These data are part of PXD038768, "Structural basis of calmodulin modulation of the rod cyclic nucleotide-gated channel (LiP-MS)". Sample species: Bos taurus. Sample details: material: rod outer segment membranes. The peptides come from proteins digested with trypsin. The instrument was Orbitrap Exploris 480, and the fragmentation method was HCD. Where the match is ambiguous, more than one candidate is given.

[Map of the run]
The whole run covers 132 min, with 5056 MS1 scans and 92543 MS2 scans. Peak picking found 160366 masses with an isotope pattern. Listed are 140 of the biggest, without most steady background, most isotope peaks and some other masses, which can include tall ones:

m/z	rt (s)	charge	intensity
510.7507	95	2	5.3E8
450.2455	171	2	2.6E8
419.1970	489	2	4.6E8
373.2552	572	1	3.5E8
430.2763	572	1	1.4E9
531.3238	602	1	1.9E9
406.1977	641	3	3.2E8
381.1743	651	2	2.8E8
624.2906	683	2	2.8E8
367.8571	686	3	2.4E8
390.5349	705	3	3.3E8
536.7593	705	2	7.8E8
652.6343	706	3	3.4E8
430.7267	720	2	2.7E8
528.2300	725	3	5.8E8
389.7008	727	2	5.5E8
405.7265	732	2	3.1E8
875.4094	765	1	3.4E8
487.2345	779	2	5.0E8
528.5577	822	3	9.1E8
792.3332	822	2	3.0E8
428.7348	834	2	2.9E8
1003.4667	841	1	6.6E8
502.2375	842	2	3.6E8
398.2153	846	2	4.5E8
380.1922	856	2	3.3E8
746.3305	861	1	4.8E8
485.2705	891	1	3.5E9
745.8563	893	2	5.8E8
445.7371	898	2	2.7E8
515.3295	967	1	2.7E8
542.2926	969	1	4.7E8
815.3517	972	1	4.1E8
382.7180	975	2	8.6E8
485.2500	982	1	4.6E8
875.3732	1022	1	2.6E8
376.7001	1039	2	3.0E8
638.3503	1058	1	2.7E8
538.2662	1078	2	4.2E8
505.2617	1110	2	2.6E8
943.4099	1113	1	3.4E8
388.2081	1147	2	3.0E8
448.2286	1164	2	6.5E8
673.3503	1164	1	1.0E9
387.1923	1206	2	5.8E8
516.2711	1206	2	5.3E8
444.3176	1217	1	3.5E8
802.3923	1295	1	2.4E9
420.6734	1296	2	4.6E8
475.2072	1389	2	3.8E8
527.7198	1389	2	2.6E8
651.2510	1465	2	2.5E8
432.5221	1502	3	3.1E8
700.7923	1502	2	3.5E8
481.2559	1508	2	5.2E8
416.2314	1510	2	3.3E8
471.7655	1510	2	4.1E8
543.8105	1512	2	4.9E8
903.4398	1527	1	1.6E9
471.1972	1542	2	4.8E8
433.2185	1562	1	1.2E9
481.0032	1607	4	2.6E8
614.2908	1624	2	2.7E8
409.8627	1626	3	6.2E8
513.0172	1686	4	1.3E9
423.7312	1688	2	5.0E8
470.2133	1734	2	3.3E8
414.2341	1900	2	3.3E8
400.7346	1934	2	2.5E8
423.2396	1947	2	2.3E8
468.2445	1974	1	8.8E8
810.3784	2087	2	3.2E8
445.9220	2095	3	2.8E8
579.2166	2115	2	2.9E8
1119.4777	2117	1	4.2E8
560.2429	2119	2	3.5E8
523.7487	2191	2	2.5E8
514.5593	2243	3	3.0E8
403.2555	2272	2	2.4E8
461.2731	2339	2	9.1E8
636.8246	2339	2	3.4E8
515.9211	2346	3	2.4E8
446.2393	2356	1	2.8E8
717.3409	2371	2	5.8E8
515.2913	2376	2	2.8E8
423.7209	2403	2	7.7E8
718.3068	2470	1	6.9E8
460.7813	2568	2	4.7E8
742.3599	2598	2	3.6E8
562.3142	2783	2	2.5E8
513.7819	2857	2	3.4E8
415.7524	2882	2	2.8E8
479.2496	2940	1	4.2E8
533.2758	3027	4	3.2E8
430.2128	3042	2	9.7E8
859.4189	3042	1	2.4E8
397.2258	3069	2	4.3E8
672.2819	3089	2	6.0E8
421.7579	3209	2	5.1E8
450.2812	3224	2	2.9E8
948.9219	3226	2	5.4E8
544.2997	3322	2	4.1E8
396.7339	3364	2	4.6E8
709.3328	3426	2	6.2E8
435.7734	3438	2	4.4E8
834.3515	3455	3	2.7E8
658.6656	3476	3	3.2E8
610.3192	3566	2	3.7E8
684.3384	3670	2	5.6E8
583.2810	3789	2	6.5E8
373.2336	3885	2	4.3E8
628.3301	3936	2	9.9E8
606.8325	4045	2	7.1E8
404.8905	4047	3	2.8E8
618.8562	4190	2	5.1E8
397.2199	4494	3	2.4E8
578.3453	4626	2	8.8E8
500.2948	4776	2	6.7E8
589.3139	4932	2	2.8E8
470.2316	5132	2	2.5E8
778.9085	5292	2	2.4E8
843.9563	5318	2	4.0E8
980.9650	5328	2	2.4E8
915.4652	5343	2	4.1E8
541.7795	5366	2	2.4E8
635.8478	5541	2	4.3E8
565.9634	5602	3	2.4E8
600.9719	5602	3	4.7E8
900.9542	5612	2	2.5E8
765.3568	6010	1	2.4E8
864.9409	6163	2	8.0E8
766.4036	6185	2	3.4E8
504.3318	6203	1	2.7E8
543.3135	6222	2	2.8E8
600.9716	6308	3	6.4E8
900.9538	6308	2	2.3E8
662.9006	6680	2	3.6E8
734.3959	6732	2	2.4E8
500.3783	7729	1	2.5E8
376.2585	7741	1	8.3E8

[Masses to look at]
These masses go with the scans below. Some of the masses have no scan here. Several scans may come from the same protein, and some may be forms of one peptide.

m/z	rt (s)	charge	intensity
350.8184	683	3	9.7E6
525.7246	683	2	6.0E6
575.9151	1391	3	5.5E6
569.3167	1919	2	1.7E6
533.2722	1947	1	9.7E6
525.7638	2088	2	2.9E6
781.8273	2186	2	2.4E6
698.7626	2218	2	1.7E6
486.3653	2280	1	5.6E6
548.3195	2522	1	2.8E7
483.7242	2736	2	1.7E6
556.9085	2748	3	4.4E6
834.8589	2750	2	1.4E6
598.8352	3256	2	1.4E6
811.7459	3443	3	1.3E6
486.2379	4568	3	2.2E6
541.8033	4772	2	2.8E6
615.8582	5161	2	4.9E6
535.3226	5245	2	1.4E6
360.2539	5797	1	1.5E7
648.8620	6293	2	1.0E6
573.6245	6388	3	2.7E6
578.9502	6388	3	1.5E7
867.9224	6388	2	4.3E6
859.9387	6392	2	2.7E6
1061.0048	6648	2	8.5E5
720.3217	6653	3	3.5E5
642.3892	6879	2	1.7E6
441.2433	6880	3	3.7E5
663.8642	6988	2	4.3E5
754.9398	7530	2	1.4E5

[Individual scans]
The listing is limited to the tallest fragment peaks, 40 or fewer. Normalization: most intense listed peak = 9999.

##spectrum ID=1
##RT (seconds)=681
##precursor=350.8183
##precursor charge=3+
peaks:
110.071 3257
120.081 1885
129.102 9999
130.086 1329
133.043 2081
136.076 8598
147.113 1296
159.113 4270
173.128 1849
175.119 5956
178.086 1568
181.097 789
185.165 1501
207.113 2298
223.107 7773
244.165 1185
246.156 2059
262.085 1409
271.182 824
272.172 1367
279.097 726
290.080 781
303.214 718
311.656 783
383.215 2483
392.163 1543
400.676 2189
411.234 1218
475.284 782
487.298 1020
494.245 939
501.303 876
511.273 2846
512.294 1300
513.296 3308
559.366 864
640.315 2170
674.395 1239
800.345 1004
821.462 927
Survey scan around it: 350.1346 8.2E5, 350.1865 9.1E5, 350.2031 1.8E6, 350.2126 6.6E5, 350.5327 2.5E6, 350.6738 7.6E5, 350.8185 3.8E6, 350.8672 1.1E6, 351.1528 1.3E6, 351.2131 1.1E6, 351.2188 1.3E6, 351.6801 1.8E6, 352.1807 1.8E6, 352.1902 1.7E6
Proposed peptides:
* SYC(cam)EQHAR | 0.99
Source protein: Guanine nucleotide-binding protein G(I)/G(S)/G(O) subunit gamma-7 (GNG7, P30671)
Fragment assignments:
110.071: immonium H
133.043: immonium C(cam)
136.076: immonium Y
175.119: y1
223.107: a2
246.156: y2
262.085: internal-C(cam)E-CO
290.080: internal-C(cam)E
311.656: y5-H2O++
383.215: y3
392.163: y6-NH3++
400.676: y6++
494.245: y4-NH3
511.273: y4
640.315: y5
800.345: y6

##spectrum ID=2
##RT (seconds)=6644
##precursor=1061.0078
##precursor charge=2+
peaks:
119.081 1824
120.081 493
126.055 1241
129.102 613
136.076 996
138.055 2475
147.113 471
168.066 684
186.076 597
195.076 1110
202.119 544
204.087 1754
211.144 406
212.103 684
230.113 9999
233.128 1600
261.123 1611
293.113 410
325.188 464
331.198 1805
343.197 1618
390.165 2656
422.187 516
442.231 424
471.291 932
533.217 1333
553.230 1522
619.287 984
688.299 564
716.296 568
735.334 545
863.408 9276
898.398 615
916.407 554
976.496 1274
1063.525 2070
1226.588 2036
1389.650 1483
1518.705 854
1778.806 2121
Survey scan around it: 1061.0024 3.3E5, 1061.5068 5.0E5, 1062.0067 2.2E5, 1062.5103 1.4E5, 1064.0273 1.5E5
Proposed peptides:
* TQLPYEYYSLPFC(cam)QPSK | 0.99
Source protein: Transmembrane 9 superfamily member 4 (TM9SF4, A5D7E2)
Fragment assignments:
120.081: immonium F
129.102: y1-H2O
136.076: immonium Y
147.113: y1
202.119: a2
211.144: internal-LP
212.103: b2-H2O
230.113: b2
233.128: internal-PY-CO
261.123: internal-PY
293.113: internal-YE
325.188: b3-H2O
331.198: y3
343.197: b3
390.165: internal-PYE
442.231: y4-NH3
533.217: internal-PFC(cam)Q
553.230: internal-PYEY
619.287: y5
716.296: internal-PYEYY
863.408: y7
976.496: y8
1063.525: y9
1226.588: y10
1389.650: y11
1518.705: y12
1778.806: y14

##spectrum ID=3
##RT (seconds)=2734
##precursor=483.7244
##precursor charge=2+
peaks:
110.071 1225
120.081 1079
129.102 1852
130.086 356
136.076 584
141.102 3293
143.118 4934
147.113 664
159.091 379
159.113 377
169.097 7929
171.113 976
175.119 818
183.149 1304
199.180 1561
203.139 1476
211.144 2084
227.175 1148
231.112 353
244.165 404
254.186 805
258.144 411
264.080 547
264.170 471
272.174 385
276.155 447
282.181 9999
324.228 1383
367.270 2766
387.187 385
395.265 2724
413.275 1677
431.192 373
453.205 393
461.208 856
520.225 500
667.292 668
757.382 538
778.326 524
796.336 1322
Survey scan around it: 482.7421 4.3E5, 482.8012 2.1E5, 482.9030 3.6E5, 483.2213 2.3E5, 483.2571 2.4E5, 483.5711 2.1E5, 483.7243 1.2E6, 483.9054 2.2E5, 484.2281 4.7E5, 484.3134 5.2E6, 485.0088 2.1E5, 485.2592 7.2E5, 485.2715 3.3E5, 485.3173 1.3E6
Proposed peptides:
* GIEFDEEK | 0.90
Source protein: Dolichyl-diphosphooligosaccharide--protein glycosyltransferase 48 kDa subunit (DDOST, A6QPY0)
Fragment assignments:
120.081: immonium F
129.102: y1-H2O
130.086: y1-NH3
143.118: a2
147.113: y1
171.113: b2
258.144: y2-H2O
276.155: y2
387.187: y3-H2O
520.225: y4
667.292: y5
778.326: y6-H2O
796.336: y6

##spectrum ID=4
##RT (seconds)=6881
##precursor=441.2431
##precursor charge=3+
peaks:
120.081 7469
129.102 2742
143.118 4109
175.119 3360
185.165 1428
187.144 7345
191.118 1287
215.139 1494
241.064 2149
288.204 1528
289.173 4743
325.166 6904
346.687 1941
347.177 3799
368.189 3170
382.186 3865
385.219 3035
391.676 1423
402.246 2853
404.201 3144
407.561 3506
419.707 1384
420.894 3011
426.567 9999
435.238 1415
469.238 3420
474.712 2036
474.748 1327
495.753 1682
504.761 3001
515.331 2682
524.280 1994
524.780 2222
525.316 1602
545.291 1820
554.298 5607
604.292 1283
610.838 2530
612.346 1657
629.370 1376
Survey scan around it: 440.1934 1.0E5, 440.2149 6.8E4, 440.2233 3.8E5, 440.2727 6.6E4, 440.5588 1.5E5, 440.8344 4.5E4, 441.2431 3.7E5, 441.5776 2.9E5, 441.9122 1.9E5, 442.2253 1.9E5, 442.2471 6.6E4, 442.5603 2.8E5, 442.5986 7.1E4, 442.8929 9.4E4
Proposed peptides:
* TLVLLDNLNLR and a calcium ion in place of two protons (+37.947 Da), position not fixed by the fragments | 0.90
Source protein: Dolichyl-diphosphooligosaccharide--protein glycosyltransferase 48 kDa subunit (DDOST, A6QPY0)
Fragment assignments:
175.119: y1
187.144: a2
215.139: b2
288.204: y2
385.219: y3-NH3
391.676: y6++
402.246: y3
407.561: y10+++
435.238: parent-H2O+++
495.753: y8-H2O++
504.761: y8++
515.331: y4
545.291: y9-H2O++
554.298: y9++
610.838: y10++
612.346: y5-NH3
629.370: y5

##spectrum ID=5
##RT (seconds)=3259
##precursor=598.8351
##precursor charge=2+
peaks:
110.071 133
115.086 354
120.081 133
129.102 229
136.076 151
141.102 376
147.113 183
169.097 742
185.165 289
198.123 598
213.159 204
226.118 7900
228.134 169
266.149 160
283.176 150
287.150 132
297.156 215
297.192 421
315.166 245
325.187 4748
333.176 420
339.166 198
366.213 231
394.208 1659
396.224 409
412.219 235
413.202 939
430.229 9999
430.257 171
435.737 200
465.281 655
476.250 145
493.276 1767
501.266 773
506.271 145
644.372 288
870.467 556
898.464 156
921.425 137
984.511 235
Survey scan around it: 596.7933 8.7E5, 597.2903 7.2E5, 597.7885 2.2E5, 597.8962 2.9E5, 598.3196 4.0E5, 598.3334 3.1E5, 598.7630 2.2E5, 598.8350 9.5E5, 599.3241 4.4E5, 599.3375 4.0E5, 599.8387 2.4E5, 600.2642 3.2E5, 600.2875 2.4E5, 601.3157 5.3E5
Proposed peptides:
* LVNPEGPTLTR | 0.40
* other | 0.60
Source protein: Fatty acid synthase (FASN, Q71SP7), if the peptide is right
Fragment assignments:
185.165: a2
213.159: b2
435.737: y8++
644.372: y6
870.467: y8
984.511: y9

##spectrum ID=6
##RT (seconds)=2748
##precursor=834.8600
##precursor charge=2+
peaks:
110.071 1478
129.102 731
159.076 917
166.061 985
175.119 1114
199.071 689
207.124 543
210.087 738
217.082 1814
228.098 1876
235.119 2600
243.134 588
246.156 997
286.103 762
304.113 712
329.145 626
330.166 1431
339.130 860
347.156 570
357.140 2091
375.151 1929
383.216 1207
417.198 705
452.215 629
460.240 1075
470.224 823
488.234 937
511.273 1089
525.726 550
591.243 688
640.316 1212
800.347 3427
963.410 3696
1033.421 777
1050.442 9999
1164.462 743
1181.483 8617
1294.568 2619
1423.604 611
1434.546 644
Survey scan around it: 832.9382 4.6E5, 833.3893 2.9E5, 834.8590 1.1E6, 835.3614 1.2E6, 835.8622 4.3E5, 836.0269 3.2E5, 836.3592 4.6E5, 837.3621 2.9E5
Relative to scan 1, the neutral mass is about 618.27 Da heavier. Recurring here: scan 1's y1, y2, y3, y4, y5 and y6.
Proposed peptides:
* ASSELMSYC(cam)EQHAR | 0.99
Source protein: Guanine nucleotide-binding protein G(I)/G(S)/G(O) subunit gamma-7 (GNG7, P30671)
Fragment assignments:
110.071: immonium H
159.076: b2
175.119: y1
199.071: internal-SE-H2O
217.082: internal-SE
228.098: b3-H2O
243.134: internal-EL
246.156: y2
286.103: internal-SSE-H2O
304.113: internal-SSE
330.166: internal-SEL
347.156: a4
357.140: b4-H2O
375.151: b4
383.216: y3
417.198: internal-SSEL
460.240: a5
470.224: b5-H2O
488.234: b5
511.273: y4
525.726: y8++
591.243: y9++
640.316: y5
800.347: y6
963.410: y7
1033.421: y8-NH3
1050.442: y8
1164.462: y9-NH3
1181.483: y9
1294.568: y10
1423.604: y11

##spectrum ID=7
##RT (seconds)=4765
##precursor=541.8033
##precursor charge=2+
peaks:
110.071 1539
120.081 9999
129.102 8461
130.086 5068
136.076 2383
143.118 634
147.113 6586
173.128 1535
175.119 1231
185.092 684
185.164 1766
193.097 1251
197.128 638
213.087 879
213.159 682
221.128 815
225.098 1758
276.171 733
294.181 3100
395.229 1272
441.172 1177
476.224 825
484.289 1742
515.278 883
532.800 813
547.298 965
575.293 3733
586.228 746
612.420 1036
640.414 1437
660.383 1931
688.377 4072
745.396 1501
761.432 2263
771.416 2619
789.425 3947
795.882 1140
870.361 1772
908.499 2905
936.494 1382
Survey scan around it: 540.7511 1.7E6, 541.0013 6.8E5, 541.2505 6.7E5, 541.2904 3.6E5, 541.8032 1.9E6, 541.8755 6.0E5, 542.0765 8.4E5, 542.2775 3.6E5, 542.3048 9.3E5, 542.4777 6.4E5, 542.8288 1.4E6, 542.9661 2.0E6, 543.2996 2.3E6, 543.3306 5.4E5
Proposed peptides:
* DRGFVLTFK | 0.99
Source protein: Dolichyl-diphosphooligosaccharide--protein glycosyltransferase 48 kDa subunit (DDOST, A6QPY0)
Fragment assignments:
120.081: immonium F
129.102: y1-H2O
130.086: y1-NH3
147.113: y1
185.164: internal-VL-CO
213.159: internal-VL
276.171: y2-H2O
294.181: y2
395.229: y3
476.224: b4
484.289: y8++
532.800: parent-H2O++
547.298: a5
575.293: b5
660.383: a6
688.377: b6
761.432: a7
771.416: b7-H2O
789.425: b7
908.499: a8
936.494: b8

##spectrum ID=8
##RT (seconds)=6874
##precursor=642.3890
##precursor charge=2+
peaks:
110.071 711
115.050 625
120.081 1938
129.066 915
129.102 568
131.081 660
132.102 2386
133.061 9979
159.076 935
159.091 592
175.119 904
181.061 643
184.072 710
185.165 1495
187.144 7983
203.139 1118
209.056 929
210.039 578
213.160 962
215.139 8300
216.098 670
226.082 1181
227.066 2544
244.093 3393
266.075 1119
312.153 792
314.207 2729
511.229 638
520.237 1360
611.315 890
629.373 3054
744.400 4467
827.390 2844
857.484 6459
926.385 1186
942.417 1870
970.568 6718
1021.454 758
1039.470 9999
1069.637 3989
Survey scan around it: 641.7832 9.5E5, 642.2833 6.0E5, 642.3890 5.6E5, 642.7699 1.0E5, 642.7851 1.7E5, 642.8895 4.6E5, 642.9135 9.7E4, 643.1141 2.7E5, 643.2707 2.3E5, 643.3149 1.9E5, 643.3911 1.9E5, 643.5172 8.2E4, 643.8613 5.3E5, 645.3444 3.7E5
Relative to scan 4, this peptide measures about 37.94 Da lighter. The peaks in common include that scan's b2, y1 and y5.
Proposed peptides:
* TLVLLDNLNLR | 0.99
Source protein: Dolichyl-diphosphooligosaccharide--protein glycosyltransferase 48 kDa subunit (DDOST, A6QPY0)
Fragment assignments:
175.119: y1
185.165: internal-LV-CO
187.144: a2
213.160: internal-LV
215.139: b2
314.207: b3
629.373: y5
744.400: y6
857.484: y7
970.568: y8
1069.637: y9

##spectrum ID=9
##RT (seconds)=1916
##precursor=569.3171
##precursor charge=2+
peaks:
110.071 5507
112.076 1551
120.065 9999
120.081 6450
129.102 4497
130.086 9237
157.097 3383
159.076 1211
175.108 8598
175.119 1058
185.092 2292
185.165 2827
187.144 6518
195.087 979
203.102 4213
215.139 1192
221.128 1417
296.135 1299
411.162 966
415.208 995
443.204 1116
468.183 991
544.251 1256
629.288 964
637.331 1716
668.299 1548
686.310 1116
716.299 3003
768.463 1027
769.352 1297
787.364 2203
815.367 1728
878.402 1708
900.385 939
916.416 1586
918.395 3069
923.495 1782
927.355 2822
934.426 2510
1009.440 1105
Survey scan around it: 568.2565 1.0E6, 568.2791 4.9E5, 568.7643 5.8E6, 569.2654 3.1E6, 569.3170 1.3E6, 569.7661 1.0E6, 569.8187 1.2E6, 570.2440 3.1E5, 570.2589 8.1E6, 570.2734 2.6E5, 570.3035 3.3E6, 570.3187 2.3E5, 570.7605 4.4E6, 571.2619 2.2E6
Proposed peptides:
* TIGTKPVAHVD | 0.35
* other | 0.65
Source protein: T-complex protein 1 subunit delta (CCT4, Q2T9X2), if the peptide is right
Fragment assignments:
110.071: immonium H
187.144: a2
215.139: b2
637.331: y6
768.463: b8
923.495: y9

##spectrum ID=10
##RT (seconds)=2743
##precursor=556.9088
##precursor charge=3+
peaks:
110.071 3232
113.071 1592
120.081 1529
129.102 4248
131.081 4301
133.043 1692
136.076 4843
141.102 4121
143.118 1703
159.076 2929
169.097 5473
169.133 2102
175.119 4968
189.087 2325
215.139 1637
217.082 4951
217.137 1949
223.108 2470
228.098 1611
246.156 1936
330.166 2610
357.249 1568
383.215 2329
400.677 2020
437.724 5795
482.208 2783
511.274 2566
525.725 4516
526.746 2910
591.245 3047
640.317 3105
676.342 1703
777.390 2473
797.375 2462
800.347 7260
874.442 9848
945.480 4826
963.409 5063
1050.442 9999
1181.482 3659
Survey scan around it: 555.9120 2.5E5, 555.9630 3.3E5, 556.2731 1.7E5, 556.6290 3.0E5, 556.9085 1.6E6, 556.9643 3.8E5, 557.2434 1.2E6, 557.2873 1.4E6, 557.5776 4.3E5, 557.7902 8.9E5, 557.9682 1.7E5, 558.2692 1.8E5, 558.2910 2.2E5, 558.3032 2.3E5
The same neutral mass as scan 6, in a different charge state and at about the same time. Shared peaks include that scan's y4, y5, y6, y7, y8, y8++, y9 and y9++.
Proposed peptides:
* ASSELMSYC(cam)EQHAR | 0.99
Source protein: Guanine nucleotide-binding protein G(I)/G(S)/G(O) subunit gamma-7 (GNG7, P30671)
Fragment assignments:
110.071: immonium H
131.081: a2
133.043: immonium C(cam)
136.076: immonium Y
159.076: b2
175.119: y1
189.087: internal-SE-CO
217.082: internal-SE
228.098: b3-H2O
246.156: y2
330.166: internal-SEL
383.215: y3
400.677: y6++
482.208: y7++
511.274: y4
525.725: y8++
591.245: y9++
640.317: y5
800.347: y6
963.409: y7
1050.442: y8
1181.482: y9
Probably co-isolated: APAPTFQPER/2 at m/z 557.29, with b2 169.097, y5 676.342, y6 777.390, y7 874.442, y8 945.480

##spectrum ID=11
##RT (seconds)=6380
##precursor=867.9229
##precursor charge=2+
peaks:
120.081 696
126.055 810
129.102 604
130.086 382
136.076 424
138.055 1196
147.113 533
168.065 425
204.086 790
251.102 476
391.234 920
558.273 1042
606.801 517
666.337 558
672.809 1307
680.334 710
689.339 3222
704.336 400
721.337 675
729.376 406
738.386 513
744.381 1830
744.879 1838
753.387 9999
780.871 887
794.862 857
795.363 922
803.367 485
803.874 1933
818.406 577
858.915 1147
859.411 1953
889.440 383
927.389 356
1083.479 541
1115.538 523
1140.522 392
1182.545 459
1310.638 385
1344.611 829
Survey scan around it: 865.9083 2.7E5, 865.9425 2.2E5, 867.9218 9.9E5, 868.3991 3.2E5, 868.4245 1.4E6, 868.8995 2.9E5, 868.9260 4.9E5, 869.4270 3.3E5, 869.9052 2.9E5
Proposed peptides:
* NDPLLVGVPASENPFK with a calcium ion in place of two protons (+37.947 Da) (unlocalised) | 0.40
* other | 0.60
Source protein: Guanine nucleotide-binding protein G(I)/G(S)/G(O) subunit gamma-7 (GNG7, P30671), if the peptide is right
Fragment assignments:
120.081: immonium F
129.102: y1-H2O
130.086: y1-NH3
147.113: y1
391.234: y3
744.381: y14-H2O++
744.879: y14-NH3++
753.387: y14++
858.915: parent-H2O++
859.411: parent-NH3++
927.389: y8
1083.479: y10
1182.545: y11
1344.611: b13

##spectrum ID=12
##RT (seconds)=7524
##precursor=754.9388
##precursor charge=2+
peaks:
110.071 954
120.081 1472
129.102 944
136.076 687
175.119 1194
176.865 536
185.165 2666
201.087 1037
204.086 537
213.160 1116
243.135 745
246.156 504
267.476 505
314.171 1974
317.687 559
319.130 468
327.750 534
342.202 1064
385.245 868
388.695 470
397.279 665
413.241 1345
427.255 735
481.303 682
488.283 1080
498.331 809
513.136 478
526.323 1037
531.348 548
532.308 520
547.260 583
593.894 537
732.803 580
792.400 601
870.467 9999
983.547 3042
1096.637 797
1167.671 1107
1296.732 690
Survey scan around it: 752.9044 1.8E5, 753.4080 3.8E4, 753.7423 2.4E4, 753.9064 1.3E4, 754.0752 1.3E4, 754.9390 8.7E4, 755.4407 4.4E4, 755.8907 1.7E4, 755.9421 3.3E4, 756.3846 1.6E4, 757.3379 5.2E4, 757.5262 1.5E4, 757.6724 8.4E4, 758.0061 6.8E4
Proposed peptides:
* VLEALLPLGDLEAR | 0.99
Source protein: Fatty acid synthase (FASN, Q71SP7)
Fragment assignments:
175.119: y1
185.165: a2
201.087: internal-EA
213.160: b2
243.135: internal-LE
246.156: y2
314.171: internal-LEA
342.202: b3
385.245: a4
413.241: b4
427.255: internal-LEAL
488.283: y4
498.331: a5
526.323: b5
870.467: y8
983.547: y9
1096.637: y10
1167.671: y11

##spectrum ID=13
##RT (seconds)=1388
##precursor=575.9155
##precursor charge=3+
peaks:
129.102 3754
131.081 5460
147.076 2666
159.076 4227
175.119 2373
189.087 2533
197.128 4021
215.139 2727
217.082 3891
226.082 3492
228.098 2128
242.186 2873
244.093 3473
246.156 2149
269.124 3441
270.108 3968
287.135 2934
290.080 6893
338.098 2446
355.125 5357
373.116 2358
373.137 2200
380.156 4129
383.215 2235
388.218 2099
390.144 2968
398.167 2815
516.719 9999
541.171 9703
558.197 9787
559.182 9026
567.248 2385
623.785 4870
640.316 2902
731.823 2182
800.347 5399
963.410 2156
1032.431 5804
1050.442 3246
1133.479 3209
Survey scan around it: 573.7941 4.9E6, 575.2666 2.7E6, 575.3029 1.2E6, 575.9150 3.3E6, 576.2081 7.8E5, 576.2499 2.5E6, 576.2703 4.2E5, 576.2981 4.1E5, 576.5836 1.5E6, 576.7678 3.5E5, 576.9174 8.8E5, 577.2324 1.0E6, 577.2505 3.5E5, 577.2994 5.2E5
Proposed peptides:
* ASSELM(cam)SYC(cam)EQHAR | 0.35
* ASSE(cam)LMSYC(cam)EQHAR | 0.25
* other | 0.40
The fragments leave the site open.
Source protein: Guanine nucleotide-binding protein G(I)/G(S)/G(O) subunit gamma-7 (GNG7, P30671), if the peptide is right
Fragment assignments (top candidate):
131.081: a2
159.076: b2
175.119: y1
228.098: b3-H2O
246.156: y2
383.215: y3
516.719: y8-H2O++
640.316: y5
800.347: y6
963.410: y7
1032.431: y8-H2O
1050.442: y8

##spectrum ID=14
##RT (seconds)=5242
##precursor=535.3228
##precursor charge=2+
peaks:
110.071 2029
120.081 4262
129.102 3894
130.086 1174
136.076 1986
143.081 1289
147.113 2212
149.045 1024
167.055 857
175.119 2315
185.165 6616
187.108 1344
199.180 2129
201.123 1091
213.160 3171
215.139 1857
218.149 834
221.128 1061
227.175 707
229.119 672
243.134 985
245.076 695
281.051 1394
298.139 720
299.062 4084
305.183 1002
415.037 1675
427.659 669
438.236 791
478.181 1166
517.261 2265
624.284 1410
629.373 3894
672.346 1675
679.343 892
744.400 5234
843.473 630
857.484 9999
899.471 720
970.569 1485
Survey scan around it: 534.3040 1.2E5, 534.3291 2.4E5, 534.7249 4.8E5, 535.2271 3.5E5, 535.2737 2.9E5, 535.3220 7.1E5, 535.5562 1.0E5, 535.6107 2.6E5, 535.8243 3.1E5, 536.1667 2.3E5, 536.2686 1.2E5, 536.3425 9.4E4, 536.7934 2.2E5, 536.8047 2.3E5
Compared with scan 8, this peptide measures about 214.13 Da lighter. Shared peaks include that scan's y1, y5, y6, y7 and y8.
Proposed peptides:
* VLLDNLNLR | 0.99
Source protein: Dolichyl-diphosphooligosaccharide--protein glycosyltransferase 48 kDa subunit (DDOST, A6QPY0)
Fragment assignments:
175.119: y1
185.165: a2
213.160: b2
629.373: y5
744.400: y6
857.484: y7
970.569: y8

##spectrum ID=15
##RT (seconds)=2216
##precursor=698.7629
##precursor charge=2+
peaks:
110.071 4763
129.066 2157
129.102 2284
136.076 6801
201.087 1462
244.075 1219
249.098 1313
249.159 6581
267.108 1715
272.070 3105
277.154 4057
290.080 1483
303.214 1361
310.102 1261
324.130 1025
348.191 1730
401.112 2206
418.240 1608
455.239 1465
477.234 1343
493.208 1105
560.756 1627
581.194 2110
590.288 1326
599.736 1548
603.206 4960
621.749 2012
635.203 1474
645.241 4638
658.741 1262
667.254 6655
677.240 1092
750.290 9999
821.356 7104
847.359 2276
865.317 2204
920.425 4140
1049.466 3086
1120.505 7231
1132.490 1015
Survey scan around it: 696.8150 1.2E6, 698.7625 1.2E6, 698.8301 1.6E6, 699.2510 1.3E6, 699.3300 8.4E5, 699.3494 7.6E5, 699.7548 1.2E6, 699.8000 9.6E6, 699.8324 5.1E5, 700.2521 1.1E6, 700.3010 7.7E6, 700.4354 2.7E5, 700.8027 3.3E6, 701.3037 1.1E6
Proposed peptides:
* EC(cam)ELDPC(cam)C(cam)EGK | 0.90
Source protein: ADAM metallopeptidase domain 9 (ADAM9, A0ABI0NXJ6)
Fragment assignments:
129.102: y1-H2O
272.070: b2-H2O
290.080: b2
401.112: b3-H2O
493.208: y4
750.290: y6
865.317: y7
Probably co-isolated: YLAEVAC(cam)GDDRK/2 at m/z 698.83, with b2 277.154, y2 303.214, b3 348.191, y3 418.240, b4 477.234, y5 590.288, y7 821.356, y8 920.425, y9 1049.466, y10 1120.505

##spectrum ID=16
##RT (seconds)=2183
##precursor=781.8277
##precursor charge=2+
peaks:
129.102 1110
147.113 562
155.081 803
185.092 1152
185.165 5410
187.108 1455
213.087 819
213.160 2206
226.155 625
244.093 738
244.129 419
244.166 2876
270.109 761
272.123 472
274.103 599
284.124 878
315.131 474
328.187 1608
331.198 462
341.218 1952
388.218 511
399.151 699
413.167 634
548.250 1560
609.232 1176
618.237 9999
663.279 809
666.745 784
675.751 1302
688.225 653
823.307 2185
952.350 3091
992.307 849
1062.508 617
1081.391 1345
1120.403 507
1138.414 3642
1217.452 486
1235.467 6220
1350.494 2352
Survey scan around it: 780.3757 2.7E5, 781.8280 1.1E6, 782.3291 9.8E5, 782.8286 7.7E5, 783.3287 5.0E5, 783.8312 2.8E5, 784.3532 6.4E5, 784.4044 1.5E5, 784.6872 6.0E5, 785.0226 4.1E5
Proposed peptides:
* LVDPGEEC(cam)DC(cam)GSPK | 0.99
Source protein: ADAM metallopeptidase domain 9 (ADAM9, A0ABI0NXJ6)
Fragment assignments:
129.102: y1-H2O
147.113: y1
155.081: internal-PG
185.092: internal-SP
185.165: a2
213.087: internal-DP
213.160: b2
226.155: y2-H2O
244.166: y2
270.109: internal-DPG
284.124: internal-PGE
328.187: b3
331.198: y3
388.218: y4
399.151: internal-DPGE
413.167: internal-PGEE
548.250: y5
609.232: y11-H2O++
618.237: y11++
663.279: y6
666.745: y12-H2O++
675.751: y12++
688.225: internal-PGEEC(cam)D
823.307: y7
952.350: y8
1081.391: y9
1120.403: y10-H2O
1138.414: y10
1217.452: y11-H2O
1235.467: y11
1350.494: y12

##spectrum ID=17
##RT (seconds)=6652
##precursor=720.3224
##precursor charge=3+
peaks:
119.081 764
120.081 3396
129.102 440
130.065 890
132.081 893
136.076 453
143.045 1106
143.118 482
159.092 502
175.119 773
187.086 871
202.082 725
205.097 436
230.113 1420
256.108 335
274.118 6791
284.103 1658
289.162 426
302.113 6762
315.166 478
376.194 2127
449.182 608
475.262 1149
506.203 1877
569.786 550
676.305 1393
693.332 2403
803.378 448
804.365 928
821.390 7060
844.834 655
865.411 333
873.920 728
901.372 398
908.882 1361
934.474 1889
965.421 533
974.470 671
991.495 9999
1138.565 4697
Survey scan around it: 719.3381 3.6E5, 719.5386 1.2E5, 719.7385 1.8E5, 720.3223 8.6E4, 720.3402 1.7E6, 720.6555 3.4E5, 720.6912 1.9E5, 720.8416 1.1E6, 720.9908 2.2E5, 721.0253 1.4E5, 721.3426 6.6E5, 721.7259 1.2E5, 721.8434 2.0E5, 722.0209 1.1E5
Proposed peptides:
* SETAEPTTDSQDKENNHQK | 0.30
* TQLPYEYYSLPFC(cam)QPSK with a potassium ion in place of a proton (+37.956 Da) (unlocalised) | 0.15
* other | 0.55
The fragments do not clearly separate these candidates.
Fragment assignments (top candidate):
129.102: y1-H2O
821.390: y14++

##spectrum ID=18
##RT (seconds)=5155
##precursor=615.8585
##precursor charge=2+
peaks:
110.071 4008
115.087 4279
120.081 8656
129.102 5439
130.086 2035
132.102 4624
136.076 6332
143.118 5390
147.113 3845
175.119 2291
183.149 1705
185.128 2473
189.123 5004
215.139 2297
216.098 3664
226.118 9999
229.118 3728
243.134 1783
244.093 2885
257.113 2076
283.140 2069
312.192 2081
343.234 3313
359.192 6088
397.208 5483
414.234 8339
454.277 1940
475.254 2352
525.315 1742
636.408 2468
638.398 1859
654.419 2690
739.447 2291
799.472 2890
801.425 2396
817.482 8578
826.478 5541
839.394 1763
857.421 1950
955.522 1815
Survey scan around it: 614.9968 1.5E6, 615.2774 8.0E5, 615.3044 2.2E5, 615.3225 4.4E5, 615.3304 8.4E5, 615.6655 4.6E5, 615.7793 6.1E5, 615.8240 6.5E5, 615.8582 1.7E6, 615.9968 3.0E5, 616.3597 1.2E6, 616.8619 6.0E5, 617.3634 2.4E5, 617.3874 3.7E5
Proposed peptides: no reliable match

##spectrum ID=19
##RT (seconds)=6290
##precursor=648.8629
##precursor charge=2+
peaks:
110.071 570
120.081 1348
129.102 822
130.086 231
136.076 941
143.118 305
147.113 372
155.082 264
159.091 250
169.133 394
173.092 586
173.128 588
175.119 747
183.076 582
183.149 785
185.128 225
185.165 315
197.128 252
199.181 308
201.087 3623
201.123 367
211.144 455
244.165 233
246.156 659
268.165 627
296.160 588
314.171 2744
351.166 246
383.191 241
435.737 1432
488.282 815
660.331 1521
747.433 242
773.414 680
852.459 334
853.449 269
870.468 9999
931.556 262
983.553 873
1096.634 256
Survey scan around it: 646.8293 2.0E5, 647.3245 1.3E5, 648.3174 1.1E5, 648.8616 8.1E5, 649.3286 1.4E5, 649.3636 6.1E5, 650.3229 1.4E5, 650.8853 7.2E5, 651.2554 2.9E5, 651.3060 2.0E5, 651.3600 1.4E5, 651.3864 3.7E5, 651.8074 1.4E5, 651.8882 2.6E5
Against scan 12, the neutral mass is about 212.15 Da lighter. Shared peaks include scan 12's y1, y2, y4, y8, y9 and y10. Moved by the same mass: that scan's b4 to 201.087 (b2 here), b5 to 314.171 (b3 here).
Proposed peptides:
* EALLPLGDLEAR | 0.99
Source protein: Fatty acid synthase (FASN, Q71SP7)
Fragment assignments:
173.092: a2
175.119: y1
183.076: b2-H2O
183.149: internal-LP-CO
185.128: internal-AL
201.087: b2
211.144: internal-LP
246.156: y2
268.165: internal-PLG
296.160: b3-H2O
314.171: b3
383.191: internal-PLGD
435.737: y8++
488.282: y4
660.331: y6
773.414: y7
852.459: y8-H2O
853.449: y8-NH3
870.468: y8
983.553: y9
1096.634: y10

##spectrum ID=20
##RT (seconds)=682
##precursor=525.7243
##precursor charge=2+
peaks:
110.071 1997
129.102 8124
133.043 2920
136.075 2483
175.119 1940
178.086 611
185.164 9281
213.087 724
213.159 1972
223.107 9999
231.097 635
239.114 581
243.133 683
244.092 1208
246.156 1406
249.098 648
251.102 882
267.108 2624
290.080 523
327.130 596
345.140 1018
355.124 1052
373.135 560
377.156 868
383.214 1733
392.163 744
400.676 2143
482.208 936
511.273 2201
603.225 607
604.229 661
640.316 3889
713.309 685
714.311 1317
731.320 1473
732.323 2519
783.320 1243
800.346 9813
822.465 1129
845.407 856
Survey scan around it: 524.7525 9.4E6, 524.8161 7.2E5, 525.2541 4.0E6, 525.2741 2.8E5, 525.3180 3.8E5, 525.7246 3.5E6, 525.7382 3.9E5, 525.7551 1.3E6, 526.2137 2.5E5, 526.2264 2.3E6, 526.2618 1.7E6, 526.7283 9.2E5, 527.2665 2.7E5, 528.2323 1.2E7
The same neutral mass as scan 1, in a different charge state and at about the same time. Recurring here: scan 1's y1, y2, y3, y4, y5, y6 and y6++.
Proposed peptides:
* SYC(cam)EQHAR | 0.99
Source protein: Guanine nucleotide-binding protein G(I)/G(S)/G(O) subunit gamma-7 (GNG7, P30671)
Fragment assignments:
110.071: immonium H
133.043: immonium C(cam)
136.075: immonium Y
175.119: y1
223.107: a2
246.156: y2
251.102: b2
290.080: internal-C(cam)E
383.214: y3
392.163: y6-NH3++
400.676: y6++
482.208: y7++
511.273: y4
640.316: y5
783.320: y6-NH3
800.346: y6

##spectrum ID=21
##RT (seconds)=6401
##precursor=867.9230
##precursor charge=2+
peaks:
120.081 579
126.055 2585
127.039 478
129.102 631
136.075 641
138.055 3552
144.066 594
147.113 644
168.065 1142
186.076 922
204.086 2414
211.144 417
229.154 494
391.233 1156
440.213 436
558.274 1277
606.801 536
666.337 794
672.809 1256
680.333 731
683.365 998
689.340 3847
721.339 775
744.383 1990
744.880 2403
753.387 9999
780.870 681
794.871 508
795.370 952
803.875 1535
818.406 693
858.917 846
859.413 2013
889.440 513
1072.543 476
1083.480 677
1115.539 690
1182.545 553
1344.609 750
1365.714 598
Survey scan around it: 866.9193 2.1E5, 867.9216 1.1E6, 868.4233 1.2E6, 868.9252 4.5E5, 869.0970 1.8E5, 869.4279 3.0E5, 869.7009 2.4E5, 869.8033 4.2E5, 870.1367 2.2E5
Proposed peptides: no confident match

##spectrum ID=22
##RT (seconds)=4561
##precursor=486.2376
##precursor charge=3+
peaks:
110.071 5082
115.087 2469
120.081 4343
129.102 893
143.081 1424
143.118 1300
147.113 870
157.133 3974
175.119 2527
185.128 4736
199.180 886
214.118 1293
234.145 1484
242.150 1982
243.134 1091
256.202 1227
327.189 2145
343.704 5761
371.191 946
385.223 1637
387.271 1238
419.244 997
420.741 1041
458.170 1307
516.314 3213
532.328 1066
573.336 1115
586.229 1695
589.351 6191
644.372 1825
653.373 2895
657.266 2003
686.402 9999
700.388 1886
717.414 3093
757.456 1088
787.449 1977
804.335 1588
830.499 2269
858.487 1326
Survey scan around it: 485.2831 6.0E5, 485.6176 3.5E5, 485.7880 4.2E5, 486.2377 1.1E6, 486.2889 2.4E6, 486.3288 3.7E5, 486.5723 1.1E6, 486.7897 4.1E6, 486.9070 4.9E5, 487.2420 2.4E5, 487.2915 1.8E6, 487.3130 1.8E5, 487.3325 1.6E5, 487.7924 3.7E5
Proposed peptides:
* M(ox)NVD(-h2o)QAFHELVR | 0.85
* other | 0.15
Source protein: RAS related 2 (RRAS2, A5PKL2)
Fragment assignments:
110.071: immonium H
120.081: immonium F
175.119: y1
327.189: y5++
387.271: y3
458.170: b4
516.314: y4
586.229: b5
653.373: y5
657.266: b6
804.335: b7

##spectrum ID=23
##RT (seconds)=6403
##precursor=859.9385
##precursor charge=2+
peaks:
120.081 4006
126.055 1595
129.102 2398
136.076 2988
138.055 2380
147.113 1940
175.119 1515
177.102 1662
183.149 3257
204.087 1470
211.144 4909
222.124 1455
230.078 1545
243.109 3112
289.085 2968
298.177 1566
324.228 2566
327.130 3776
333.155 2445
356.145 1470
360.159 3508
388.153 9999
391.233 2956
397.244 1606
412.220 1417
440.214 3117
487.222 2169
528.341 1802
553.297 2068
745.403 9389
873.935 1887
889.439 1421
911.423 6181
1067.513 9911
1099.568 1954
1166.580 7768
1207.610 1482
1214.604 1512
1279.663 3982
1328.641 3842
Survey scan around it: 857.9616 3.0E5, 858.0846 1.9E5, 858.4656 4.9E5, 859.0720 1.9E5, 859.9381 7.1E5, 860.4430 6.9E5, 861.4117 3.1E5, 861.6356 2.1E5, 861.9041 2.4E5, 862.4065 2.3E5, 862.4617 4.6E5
Proposed peptides:
* NDPLLVGVPASENPFK, carrying a sodium ion in place of a proton (+21.982 Da) at an undetermined site | 0.90
Source protein: Guanine nucleotide-binding protein G(I)/G(S)/G(O) subunit gamma-7 (GNG7, P30671)
Fragment assignments:
120.081: immonium F
129.102: y1-H2O
147.113: y1
183.149: internal-PL-CO
211.144: internal-PL
230.078: b2
324.228: internal-PLL
327.130: b3
391.233: y3
412.220: a4
440.214: b4
553.297: b5
745.403: y14++
911.423: y8
1067.513: y10
1166.580: y11
1214.604: b12
1279.663: y12
1328.641: b13

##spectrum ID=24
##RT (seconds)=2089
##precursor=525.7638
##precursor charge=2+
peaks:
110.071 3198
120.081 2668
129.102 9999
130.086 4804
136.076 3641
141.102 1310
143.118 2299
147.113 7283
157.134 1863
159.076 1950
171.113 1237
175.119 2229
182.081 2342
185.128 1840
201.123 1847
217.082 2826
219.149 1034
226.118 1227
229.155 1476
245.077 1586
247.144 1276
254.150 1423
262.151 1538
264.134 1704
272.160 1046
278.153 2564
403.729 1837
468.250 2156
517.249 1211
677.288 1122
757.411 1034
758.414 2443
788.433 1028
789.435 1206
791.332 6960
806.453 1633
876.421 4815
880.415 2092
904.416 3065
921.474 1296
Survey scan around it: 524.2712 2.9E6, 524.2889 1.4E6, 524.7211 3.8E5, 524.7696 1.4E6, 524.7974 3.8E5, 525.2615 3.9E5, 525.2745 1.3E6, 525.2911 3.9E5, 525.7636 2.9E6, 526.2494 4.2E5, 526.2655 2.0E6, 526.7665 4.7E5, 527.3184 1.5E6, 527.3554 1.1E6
Proposed peptides:
* DEFRENLK | 0.99
Source protein: Alanine--tRNA ligase (AARS1, A0AAA9T5V4)
Fragment assignments:
120.081: immonium F
129.102: y1-H2O
130.086: y1-NH3
147.113: y1
217.082: a2
245.077: b2
403.729: y6++
468.250: y7++
517.249: parent-NH3++
677.288: b5
791.332: b6
806.453: y6
876.421: a7
904.416: b7

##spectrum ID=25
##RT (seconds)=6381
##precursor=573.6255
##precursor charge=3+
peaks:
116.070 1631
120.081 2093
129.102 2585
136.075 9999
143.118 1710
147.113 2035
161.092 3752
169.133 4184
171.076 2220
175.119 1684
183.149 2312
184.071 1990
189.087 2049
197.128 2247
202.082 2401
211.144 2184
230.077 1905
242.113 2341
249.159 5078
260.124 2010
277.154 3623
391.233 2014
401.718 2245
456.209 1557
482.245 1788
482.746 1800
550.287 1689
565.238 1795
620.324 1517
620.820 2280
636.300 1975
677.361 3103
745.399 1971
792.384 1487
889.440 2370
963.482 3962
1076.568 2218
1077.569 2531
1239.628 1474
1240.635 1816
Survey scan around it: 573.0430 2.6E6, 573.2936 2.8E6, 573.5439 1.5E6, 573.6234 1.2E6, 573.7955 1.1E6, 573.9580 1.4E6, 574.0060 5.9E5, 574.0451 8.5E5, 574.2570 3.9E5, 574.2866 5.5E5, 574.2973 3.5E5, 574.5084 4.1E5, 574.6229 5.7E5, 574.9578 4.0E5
Proposed peptides: no peptide assigned

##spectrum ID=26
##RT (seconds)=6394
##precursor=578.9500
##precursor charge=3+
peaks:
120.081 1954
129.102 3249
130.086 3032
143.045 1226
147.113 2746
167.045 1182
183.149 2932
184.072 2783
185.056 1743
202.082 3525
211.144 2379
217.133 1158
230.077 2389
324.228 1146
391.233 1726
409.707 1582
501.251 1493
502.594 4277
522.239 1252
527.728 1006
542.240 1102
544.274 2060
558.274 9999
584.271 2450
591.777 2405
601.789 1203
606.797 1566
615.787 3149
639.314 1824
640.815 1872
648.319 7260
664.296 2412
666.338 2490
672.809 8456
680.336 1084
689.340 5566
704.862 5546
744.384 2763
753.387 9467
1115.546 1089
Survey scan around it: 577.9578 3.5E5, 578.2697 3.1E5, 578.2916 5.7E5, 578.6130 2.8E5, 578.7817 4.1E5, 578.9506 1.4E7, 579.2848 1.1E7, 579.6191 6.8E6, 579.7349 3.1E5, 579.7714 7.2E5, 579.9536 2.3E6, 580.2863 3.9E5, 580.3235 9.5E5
Proposed peptides:
* NDPLLVGVPASENPFK with a calcium ion in place of two protons (+37.947 Da) (unlocalised) | 0.40
* other | 0.60
Source protein: Guanine nucleotide-binding protein G(I)/G(S)/G(O) subunit gamma-7 (GNG7, P30671), if the peptide is right
Fragment assignments:
120.081: immonium F
129.102: y1-H2O
130.086: y1-NH3
147.113: y1
202.082: a2
230.077: b2
324.228: internal-PLL
391.233: y3
502.594: y14+++
542.240: y10++
591.777: y11++
639.314: y12-H2O++
648.319: y12++
704.862: y13++
744.384: y14-H2O++
753.387: y14++

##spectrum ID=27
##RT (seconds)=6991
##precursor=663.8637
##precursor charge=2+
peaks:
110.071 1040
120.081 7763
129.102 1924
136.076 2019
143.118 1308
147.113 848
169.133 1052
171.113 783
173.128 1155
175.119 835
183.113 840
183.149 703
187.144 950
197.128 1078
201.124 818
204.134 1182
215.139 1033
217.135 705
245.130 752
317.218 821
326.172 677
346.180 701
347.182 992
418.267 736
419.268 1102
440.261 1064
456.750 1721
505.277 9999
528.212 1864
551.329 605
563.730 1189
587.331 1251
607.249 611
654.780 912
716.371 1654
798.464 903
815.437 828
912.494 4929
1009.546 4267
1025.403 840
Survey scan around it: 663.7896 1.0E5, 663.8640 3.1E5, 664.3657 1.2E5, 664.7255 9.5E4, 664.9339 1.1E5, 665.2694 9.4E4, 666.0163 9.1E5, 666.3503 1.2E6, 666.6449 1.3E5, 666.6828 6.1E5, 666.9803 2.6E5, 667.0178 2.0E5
Proposed peptides:
* GLFPPVEFPAPR | 0.99
Source protein: Fatty acid synthase (FASN, Q71SP7)
Fragment assignments:
120.081: immonium F
143.118: a2
169.133: internal-PV-CO
171.113: b2
175.119: y1
197.128: internal-PV
217.135: internal-FP-CO
245.130: internal-FP
326.172: internal-PVE
440.261: y4
456.750: y8++
505.277: y9++
587.331: y5
716.371: y6
815.437: y7
912.494: y8
1009.546: y9

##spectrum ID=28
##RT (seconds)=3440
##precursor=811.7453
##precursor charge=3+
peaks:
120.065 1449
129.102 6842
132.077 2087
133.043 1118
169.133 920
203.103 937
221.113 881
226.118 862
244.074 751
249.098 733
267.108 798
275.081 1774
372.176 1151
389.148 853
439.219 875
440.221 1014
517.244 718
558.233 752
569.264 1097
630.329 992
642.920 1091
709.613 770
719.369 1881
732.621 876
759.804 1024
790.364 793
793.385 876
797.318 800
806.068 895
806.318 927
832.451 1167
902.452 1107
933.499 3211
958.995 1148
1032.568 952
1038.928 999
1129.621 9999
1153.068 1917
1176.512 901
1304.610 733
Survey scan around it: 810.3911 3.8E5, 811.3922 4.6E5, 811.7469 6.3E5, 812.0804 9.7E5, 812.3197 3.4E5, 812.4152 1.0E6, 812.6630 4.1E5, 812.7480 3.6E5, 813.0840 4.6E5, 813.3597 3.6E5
Proposed peptides:
* KC(cam)EVLC(cam)GQSNKPVTLTVEQSR | 0.99
Source protein: Transmembrane 9 superfamily member 4 (TM9SF4, A5D7E2)
Fragment assignments:
133.043: immonium C(cam)
389.148: internal-C(cam)EV
517.244: b4
630.329: b5
719.369: y6
790.364: b6
806.068: parent-NH3+++
832.451: y7
902.452: y16++
933.499: y8
958.995: y17++
1032.568: y9
1129.621: y10
1153.068: y20++
1176.512: b10
1304.610: b11

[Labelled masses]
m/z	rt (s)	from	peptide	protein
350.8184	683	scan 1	SYC(cam)EQHAR	GNG7
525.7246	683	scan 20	SYC(cam)EQHAR	GNG7
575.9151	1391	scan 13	ASSELM(cam)SYC(cam)EQHAR (only a guess)	GNG7, if the peptide is right
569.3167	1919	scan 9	TIGTKPVAHVD (only a guess)	CCT4, if the peptide is right
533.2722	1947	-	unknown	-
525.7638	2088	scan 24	DEFRENLK	AARS1
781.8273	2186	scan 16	LVDPGEEC(cam)DC(cam)GSPK	ADAM9
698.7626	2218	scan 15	EC(cam)ELDPC(cam)C(cam)EGK	ADAM9
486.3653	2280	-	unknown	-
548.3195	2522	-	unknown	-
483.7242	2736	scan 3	GIEFDEEK	DDOST
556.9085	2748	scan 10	ASSELMSYC(cam)EQHAR	GNG7
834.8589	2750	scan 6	ASSELMSYC(cam)EQHAR	GNG7
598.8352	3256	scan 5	LVNPEGPTLTR (only a guess)	FASN, if the peptide is right
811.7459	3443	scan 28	KC(cam)EVLC(cam)GQSNKPVTLTVEQSR	TM9SF4
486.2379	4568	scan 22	M(ox)NVD(-h2o)QAFHELVR	RRAS2
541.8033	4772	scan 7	DRGFVLTFK	DDOST
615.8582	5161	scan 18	unknown	-
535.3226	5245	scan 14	VLLDNLNLR	DDOST
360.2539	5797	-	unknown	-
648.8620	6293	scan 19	EALLPLGDLEAR	FASN
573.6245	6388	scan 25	unknown	-
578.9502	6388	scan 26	NDPLLVGVPASENPFK with a calcium ion in place of two protons (+37.947 Da); the site is not settled (only a guess)	GNG7, if the peptide is right
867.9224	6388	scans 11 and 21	NDPLLVGVPASENPFK plus a calcium ion in place of two protons (+37.947 Da), site not determined (only a guess)	GNG7, if the peptide is right
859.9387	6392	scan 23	NDPLLVGVPASENPFK with a sodium ion in place of a proton (+21.982 Da); the site is not settled	GNG7
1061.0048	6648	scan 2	TQLPYEYYSLPFC(cam)QPSK	TM9SF4
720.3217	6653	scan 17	SETAEPTTDSQDKENNHQK (only a guess)	-
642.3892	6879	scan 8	TLVLLDNLNLR	DDOST
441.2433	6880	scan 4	TLVLLDNLNLR, carrying a calcium ion in place of two protons (+37.947 Da) at an undetermined site	DDOST
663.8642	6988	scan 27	GLFPPVEFPAPR	FASN
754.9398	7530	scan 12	VLEALLPLGDLEAR	FASN

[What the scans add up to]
- Scans 1, 6, 10, 20 and 23: 3 peptides of Guanine nucleotide-binding protein G(I)/G(S)/G(O) subunit gamma-7 (GNG7, P30671). These scans cover residues 31-60 of its 68 residues. Scans 11, 13 and 26 may belong here too.
- Scans 2 and 28: 2 peptides of Transmembrane 9 superfamily member 4 (TM9SF4, A5D7E2). These scans cover residues 52-68 and 99-119 of its 642 residues.
- Scans 3, 4, 7, 8 and 14: 4 peptides of Dolichyl-diphosphooligosaccharide--protein glycosyltransferase 48 kDa subunit (DDOST, A6QPY0). These scans cover residues 30-40, 52-60 and 129-136 of its 439 residues.
- Scans 12, 19 and 27: 3 peptides of Fatty acid synthase (FASN, Q71SP7). These scans cover residues 814-825 and 2385-2398 of its 2513 residues. Scan 5 may belong here too.
- Scans 15 and 16: 2 peptides of ADAM metallopeptidase domain 9 (ADAM9, A0ABI0NXJ6). These scans cover residues 448-472 of its 848 residues.